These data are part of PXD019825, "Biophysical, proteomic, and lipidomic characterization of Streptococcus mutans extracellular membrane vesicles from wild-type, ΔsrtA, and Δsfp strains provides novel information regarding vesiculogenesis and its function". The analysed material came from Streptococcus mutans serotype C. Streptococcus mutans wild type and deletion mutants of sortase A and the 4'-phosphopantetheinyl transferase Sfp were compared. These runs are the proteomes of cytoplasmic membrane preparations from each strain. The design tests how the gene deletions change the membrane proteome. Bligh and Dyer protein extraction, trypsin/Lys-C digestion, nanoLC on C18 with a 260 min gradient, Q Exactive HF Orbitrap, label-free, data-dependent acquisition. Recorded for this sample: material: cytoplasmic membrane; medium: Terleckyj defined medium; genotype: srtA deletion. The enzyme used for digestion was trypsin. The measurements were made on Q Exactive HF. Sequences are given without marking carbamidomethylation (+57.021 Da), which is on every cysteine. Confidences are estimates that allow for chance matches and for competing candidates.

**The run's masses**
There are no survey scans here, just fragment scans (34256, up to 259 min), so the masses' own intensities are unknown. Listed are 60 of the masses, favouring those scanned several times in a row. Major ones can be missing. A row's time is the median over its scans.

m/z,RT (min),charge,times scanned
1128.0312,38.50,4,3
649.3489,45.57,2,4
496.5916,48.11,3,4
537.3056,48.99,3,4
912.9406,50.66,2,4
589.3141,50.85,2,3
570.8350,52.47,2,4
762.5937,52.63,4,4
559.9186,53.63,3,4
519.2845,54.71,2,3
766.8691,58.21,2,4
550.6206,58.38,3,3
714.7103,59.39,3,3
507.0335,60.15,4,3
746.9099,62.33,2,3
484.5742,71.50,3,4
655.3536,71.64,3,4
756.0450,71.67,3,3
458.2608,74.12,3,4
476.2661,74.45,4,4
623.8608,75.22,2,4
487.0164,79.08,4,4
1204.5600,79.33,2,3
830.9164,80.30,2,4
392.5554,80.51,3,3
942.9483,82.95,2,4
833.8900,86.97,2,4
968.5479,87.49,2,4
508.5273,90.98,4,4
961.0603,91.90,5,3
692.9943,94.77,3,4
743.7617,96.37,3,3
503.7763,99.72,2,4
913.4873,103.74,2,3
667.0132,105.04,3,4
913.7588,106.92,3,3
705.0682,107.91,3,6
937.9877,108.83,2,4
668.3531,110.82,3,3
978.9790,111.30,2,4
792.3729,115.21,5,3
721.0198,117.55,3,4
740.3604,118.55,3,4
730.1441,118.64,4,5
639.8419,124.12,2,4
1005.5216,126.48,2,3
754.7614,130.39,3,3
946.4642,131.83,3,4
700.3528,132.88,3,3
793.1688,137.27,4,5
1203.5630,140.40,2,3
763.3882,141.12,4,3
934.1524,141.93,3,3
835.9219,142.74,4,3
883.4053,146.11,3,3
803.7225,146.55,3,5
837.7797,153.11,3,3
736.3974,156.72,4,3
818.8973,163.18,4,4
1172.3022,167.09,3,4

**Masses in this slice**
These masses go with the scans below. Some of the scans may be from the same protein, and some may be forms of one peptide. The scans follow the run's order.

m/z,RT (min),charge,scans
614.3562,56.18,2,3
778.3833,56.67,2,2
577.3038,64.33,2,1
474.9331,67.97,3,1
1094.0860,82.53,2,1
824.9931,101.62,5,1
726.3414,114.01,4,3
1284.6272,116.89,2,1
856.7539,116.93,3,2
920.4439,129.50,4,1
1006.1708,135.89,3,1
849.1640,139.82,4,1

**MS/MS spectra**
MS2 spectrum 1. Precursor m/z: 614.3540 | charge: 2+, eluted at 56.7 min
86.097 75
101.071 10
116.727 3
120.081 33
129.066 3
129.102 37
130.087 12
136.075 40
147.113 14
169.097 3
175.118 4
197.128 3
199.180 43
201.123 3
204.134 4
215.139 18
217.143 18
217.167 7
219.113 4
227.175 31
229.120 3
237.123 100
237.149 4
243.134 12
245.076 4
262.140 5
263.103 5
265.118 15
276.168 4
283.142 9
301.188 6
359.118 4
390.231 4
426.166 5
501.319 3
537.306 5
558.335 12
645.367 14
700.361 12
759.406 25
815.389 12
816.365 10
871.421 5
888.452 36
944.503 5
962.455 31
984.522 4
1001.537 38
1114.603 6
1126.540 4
Proposed peptides: {"ILLENSGGIVGR": "near certain"}
Assigned peaks: 175.118 -> y1 | 501.319 -> y5 | 558.335 -> y6 | 645.367 -> y7 | 759.406 -> y8 | 888.452 -> y9 | 1001.537 -> y10 | 227.175 -> b2 | 871.421 -> y9-NH3 | 199.180 -> a2 | 86.097 -> immonium L/I

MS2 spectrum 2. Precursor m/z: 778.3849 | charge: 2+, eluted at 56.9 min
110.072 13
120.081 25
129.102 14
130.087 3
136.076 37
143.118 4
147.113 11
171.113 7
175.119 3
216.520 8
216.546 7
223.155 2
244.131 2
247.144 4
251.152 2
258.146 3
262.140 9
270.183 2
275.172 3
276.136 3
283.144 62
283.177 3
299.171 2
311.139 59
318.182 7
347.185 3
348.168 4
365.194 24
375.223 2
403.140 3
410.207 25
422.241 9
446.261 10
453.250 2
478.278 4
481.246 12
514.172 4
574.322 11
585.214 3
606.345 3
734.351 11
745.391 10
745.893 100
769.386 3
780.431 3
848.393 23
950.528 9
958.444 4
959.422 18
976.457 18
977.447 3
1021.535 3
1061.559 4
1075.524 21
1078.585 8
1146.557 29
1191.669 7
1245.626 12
Proposed peptides: {"YFVAVQNCGAALDK": "near certain"}
Assigned peaks: 147.113 -> y1 | 262.140 -> y2 | 375.223 -> y3 | 446.261 -> y4 | 574.322 -> y6 | 734.351 -> y7 | 848.393 -> y8 | 976.457 -> y9 | 1075.524 -> y10 | 1146.557 -> y11 | 1245.626 -> y12 | 311.139 -> b2 | 410.207 -> b3 | 481.246 -> b4 | 129.102 -> y1-H2O | 130.087 -> y1-NH3 | 244.131 -> y2-H2O | 958.444 -> y9-H2O | 959.422 -> y9-NH3 | 283.144 -> a2 | 453.250 -> a4 | 143.118 -> internal-VA-CO | 171.113 -> internal-VA | 247.144 -> internal-FV | 270.183 -> internal-VAV | 299.171 -> internal-AVQ | 318.182 -> internal-FVA | 403.140 -> internal-QNC | 120.081 -> immonium F | 136.076 -> immonium Y

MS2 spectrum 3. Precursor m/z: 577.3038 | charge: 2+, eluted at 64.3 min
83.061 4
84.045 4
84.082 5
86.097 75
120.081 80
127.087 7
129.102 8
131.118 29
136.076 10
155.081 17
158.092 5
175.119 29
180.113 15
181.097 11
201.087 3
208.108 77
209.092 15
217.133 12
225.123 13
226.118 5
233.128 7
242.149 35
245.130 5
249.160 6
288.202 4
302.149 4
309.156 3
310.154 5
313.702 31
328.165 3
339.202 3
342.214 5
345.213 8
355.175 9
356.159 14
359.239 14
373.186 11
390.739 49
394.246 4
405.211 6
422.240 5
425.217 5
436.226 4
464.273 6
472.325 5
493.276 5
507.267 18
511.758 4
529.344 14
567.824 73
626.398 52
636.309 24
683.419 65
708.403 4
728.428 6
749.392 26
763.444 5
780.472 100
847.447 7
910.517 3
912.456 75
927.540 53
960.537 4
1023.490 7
Proposed peptides: {"LQYLEAFNR": "near certain"}
Assigned peaks: 175.119 -> y1 | 436.226 -> y3 | 507.267 -> y4 | 636.309 -> y5 | 749.392 -> y6 | 912.456 -> y7 | 242.149 -> b2 | 405.211 -> b3 | 158.092 -> y1-NH3 | 1023.490 -> y8-NH3 | 511.758 -> y8-H2O^2+ | 225.123 -> b2-NH3 | 84.045 -> immonium E-H2O | 86.097 -> immonium L/I | 120.081 -> immonium F | 136.076 -> immonium Y
Likely co-fragmented peptide: QPFPGPGLAIR (2+, m/z 576.83): 226.118 -> b2 | 288.202 -> y2 | 359.239 -> y3 | 373.186 -> b3 | 472.325 -> y4 | 529.344 -> y5 | 626.398 -> y6 | 683.419 -> y7 | 780.472 -> y8 | 927.540 -> y9

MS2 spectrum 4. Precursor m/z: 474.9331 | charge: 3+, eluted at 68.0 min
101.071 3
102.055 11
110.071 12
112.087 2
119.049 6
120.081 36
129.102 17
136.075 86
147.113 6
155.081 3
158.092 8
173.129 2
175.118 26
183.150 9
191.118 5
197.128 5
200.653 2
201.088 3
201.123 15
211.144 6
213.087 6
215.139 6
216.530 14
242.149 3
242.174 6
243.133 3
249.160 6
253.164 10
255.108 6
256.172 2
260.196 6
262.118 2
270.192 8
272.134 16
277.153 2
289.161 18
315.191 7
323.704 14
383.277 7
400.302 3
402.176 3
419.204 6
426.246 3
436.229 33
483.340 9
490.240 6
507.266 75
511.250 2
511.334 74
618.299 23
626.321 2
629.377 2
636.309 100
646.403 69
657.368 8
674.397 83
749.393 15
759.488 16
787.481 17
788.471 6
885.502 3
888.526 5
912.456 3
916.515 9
Compared with scan 3, the neutral mass is about 269.18 Da heavier. The peaks in common include scan 3's y1, y3, y4, y5, y6 and y7. Moved by the same mass: scan 3's b2 to 511.334 (b4 here), b3 to 674.397 (b5 here).
Proposed peptides: {"IRLQYLEAFNR": "near certain"}
Assigned peaks: 175.118 -> y1 | 289.161 -> y2 | 436.229 -> y3 | 507.266 -> y4 | 636.309 -> y5 | 749.393 -> y6 | 912.456 -> y7 | 270.192 -> b2 | 383.277 -> b3 | 511.334 -> b4 | 256.172 -> b4^2+ | 674.397 -> b5 | 787.481 -> b6 | 916.515 -> b7 | 158.092 -> y1-NH3 | 272.134 -> y2-NH3 | 419.204 -> y3-NH3 | 490.240 -> y4-NH3 | 618.299 -> y5-H2O | 253.164 -> b2-NH3 | 657.368 -> b5-NH3 | 483.340 -> a4 | 646.403 -> a5 | 759.488 -> a6 | 888.526 -> a7 | 201.088 -> internal-EA | 215.139 -> internal-LE-CO | 242.149 -> internal-LQ | 243.133 -> internal-LE | 249.160 -> internal-YL-CO | 262.118 -> internal-FN | 277.153 -> internal-YL | 101.071 -> immonium Q | 102.055 -> immonium E | 112.087 -> immonium R-NH3 | 120.081 -> immonium F | 136.075 -> immonium Y

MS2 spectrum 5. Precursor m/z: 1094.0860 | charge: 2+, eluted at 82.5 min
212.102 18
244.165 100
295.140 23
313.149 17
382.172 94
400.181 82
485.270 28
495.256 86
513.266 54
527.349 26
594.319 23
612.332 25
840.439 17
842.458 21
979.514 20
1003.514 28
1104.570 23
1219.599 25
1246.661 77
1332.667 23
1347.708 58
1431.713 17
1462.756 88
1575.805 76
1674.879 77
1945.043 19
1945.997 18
Proposed peptides: {"SPNTIVLDTPVAHAEDLGLPK": "near certain"}
Assigned peaks: 244.165 -> y2 | 527.349 -> y5 | 842.458 -> y8 | 979.514 -> y9 | 1246.661 -> y12 | 1347.708 -> y13 | 1462.756 -> y14 | 1575.805 -> y15 | 1674.879 -> y16 | 400.181 -> b4 | 513.266 -> b5 | 612.332 -> b6 | 840.439 -> b8 | 382.172 -> b4-H2O | 495.256 -> b5-H2O | 594.319 -> b6-H2O | 485.270 -> a5 | 212.102 -> internal-PN | 295.140 -> internal-PNT-H2O | 313.149 -> internal-PNT

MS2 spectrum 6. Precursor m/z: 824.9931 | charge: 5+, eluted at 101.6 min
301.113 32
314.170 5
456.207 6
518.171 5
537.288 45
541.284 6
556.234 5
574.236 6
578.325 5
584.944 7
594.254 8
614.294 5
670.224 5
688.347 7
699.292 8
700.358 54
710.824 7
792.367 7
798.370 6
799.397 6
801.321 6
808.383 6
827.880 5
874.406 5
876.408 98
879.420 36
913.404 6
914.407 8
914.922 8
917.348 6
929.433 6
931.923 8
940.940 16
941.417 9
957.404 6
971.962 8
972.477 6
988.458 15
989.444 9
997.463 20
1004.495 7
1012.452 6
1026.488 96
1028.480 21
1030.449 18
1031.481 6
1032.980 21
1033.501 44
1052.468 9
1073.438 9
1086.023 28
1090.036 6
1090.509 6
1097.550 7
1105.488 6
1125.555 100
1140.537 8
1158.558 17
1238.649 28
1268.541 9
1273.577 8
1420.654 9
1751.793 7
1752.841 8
Proposed peptides: {"IDVLHDDAFVISEEDGSTIALEPAYFDKTNDYPAGHR": "near certain"}
Assigned peaks: 537.288 -> y5 | 700.358 -> y6 | 929.433 -> y8 | 1158.558 -> y10 | 1273.577 -> y11 | 1420.654 -> y12 | 710.824 -> y12^2+ | 792.367 -> y13^2+ | 827.880 -> y14^2+ | 1751.793 -> y15 | 876.408 -> y15^2+ | 940.940 -> y16^2+ | 997.463 -> y17^2+ | 1032.980 -> y18^2+ | 578.325 -> b5 | 808.383 -> b7 | 879.420 -> b8 | 1026.488 -> b9 | 1125.555 -> b10 | 1238.649 -> b11 | 456.207 -> y8-H2O^2+ | 1012.452 -> y9-H2O | 1140.537 -> y10-H2O | 931.923 -> y16-H2O^2+ | 988.458 -> y17-H2O^2+ | 314.170 -> internal-ALE | 594.254 -> internal-PAYFD

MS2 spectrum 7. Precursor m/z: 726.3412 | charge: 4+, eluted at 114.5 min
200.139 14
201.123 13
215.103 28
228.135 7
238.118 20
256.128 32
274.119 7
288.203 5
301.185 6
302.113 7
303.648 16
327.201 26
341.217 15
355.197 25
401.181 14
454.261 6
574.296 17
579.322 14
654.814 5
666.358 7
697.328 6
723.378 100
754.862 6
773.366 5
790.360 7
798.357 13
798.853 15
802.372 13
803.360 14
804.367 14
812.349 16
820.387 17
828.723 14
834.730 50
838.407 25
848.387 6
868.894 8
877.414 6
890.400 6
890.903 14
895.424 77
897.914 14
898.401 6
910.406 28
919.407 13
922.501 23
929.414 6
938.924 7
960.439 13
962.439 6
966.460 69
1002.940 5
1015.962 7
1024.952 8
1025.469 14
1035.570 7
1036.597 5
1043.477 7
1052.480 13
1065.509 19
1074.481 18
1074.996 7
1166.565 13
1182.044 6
Proposed peptides: unidentified

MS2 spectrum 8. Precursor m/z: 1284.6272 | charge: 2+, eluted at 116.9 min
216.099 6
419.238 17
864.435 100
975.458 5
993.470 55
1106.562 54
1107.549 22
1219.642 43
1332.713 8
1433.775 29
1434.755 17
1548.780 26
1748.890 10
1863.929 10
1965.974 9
Proposed peptides: {"STAENTTDSLDTLIIEPYANPFR": "very likely"}
Assigned peaks: 419.238 -> y3 | 864.435 -> y7 | 993.470 -> y8 | 1106.562 -> y9 | 1219.642 -> y10 | 1332.713 -> y11 | 1433.775 -> y12 | 1548.780 -> y13 | 1748.890 -> y15 | 1863.929 -> y16 | 975.458 -> y8-H2O

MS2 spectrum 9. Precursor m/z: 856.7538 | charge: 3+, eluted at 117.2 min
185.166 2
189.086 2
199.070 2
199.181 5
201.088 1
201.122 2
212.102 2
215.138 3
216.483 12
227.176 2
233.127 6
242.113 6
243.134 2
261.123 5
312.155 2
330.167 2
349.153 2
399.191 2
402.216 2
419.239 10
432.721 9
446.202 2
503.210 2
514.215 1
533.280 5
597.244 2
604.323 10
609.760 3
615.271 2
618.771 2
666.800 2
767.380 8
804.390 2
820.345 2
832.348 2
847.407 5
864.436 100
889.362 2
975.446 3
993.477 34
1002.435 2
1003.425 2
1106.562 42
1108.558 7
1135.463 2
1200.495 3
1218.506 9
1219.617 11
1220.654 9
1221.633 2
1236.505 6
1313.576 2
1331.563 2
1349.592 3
The same neutral mass as scan 8, at another charge and at about the same time. The peaks in common include that scan's y3, y7, y8 and y9.
Proposed peptides: {"STAENTTDSLDTLIIEPYANPFR": "near certain"}
Assigned peaks: 419.239 -> y3 | 533.280 -> y4 | 604.323 -> y5 | 767.380 -> y6 | 864.436 -> y7 | 432.721 -> y7^2+ | 993.477 -> y8 | 1106.562 -> y9 | 189.086 -> b2 | 503.210 -> b5 | 820.345 -> b8 | 1135.463 -> b11 | 1236.505 -> b12 | 1349.592 -> b13 | 402.216 -> y3-NH3 | 847.407 -> y7-NH3 | 242.113 -> b3-H2O | 889.362 -> b9-H2O | 1002.435 -> b10-H2O | 1003.425 -> b10-NH3 | 1218.506 -> b12-H2O | 199.181 -> internal-LI-CO | 201.088 -> internal-AE | 201.122 -> internal-SL | 212.102 -> internal-NP | 215.138 -> internal-TL | 227.176 -> internal-LI | 233.127 -> internal-PY-CO | 243.134 -> internal-IE | 261.123 -> internal-PY | 312.155 -> internal-LDT-H2O | 330.167 -> internal-LDT | 349.153 -> internal-YAN | 446.202 -> internal-PYAN

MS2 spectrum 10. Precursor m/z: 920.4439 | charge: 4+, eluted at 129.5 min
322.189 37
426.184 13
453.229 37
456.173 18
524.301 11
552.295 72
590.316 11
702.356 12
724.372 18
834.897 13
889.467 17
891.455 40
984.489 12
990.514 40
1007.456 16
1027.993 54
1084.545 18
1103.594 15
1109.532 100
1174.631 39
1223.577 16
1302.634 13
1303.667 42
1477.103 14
Proposed peptides: {"AHLMVPQDDINNLYSWLNNFQVLNDTYRER": "very likely"}
Assigned peaks: 724.372 -> y5 | 834.897 -> y13^2+ | 891.455 -> y14^2+ | 984.489 -> y15^2+ | 1027.993 -> y16^2+ | 1109.532 -> y17^2+ | 322.189 -> b3 | 453.229 -> b4 | 552.295 -> b5 | 1007.456 -> b9 | 524.301 -> a5 | 456.173 -> internal-PQDD

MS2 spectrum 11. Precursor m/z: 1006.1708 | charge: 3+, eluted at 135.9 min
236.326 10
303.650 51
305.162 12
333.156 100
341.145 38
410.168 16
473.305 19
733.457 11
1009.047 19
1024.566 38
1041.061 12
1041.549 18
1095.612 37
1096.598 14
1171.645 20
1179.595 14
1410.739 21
Proposed peptides: no reliable match

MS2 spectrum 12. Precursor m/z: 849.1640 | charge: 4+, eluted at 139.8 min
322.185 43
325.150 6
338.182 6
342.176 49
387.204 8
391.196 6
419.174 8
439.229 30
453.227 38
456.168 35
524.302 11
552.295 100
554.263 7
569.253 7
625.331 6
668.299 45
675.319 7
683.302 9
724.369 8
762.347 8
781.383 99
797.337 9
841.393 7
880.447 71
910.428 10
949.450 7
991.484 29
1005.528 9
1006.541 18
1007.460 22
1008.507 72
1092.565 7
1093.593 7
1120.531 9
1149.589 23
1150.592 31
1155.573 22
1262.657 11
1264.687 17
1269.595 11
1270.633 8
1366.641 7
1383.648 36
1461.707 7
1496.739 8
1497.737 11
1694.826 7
Against scan 10, this peptide measures about 285.12 Da lighter. Recurring here: that scan's b3, b4, b5 and b9.
Proposed peptides: {"AHLMVPQDDINNLYSWLNNFQVLNDTYR": "near certain"}
Assigned peaks: 338.182 -> y2 | 439.229 -> y3 | 554.263 -> y4 | 668.299 -> y5 | 781.383 -> y6 | 391.196 -> y6^2+ | 880.447 -> y7 | 1008.507 -> y8 | 1155.573 -> y9 | 1383.648 -> y11 | 1496.739 -> y12 | 322.185 -> b3 | 453.227 -> b4 | 552.295 -> b5 | 1007.460 -> b9 | 1120.531 -> b10 | 1461.707 -> b13 | 949.450 -> b16^2+ | 991.484 -> y8-NH3 | 1366.641 -> y11-NH3 | 524.302 -> a5 | 342.176 -> internal-INN | 387.204 -> internal-SWL | 456.168 -> internal-PQDD | 569.253 -> internal-PQDDI | 683.302 -> internal-PQDDIN | 1497.737 -> y12 iso1

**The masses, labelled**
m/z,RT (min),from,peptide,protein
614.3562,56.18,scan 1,ILLENSGGIVGR,phosphoenolpyruvate carboxykinase (ATP) (A0AAX1K3W5)
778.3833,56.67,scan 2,YFVAVQNCGAALDK,phosphoenolpyruvate carboxykinase (ATP) (A0AAX1K3W5)
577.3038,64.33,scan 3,LQYLEAFNR,phosphoenolpyruvate carboxykinase (ATP) (A0AAX1K3W5)
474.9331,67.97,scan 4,IRLQYLEAFNR,phosphoenolpyruvate carboxykinase (ATP) (A0AAX1K3W5)
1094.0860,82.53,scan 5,SPNTIVLDTPVAHAEDLGLPK,phosphoenolpyruvate carboxykinase (ATP) (A0AAX1K3W5)
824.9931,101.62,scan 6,IDVLHDDAFVISEEDGSTIALEPAYFDKTNDYPAGHR,phosphoenolpyruvate carboxykinase (ATP) (A0AAX1K3W5)
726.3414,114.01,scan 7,no label,-
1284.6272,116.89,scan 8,STAENTTDSLDTLIIEPYANPFR,phosphoenolpyruvate carboxykinase (ATP) (A0AAX1K3W5)
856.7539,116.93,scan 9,STAENTTDSLDTLIIEPYANPFR,phosphoenolpyruvate carboxykinase (ATP) (A0AAX1K3W5)
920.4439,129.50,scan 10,AHLMVPQDDINNLYSWLNNFQVLNDTYRER,phosphoenolpyruvate carboxykinase (ATP) (A0AAX1K3W5)
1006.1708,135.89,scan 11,no label,-
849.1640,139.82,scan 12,AHLMVPQDDINNLYSWLNNFQVLNDTYR,phosphoenolpyruvate carboxykinase (ATP) (A0AAX1K3W5)

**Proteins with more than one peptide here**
- Scans 1, 2, 3, 4, 5, 6, 8, 9, 10 and 12: 9 peptides of phosphoenolpyruvate carboxykinase (ATP) (IGS65_001645, A0AAX1K3W5). These scans cover residues 51-71, 75-86, 137-166, 277-313, 317-330, 402-424 and 513-523 of its 546 residues.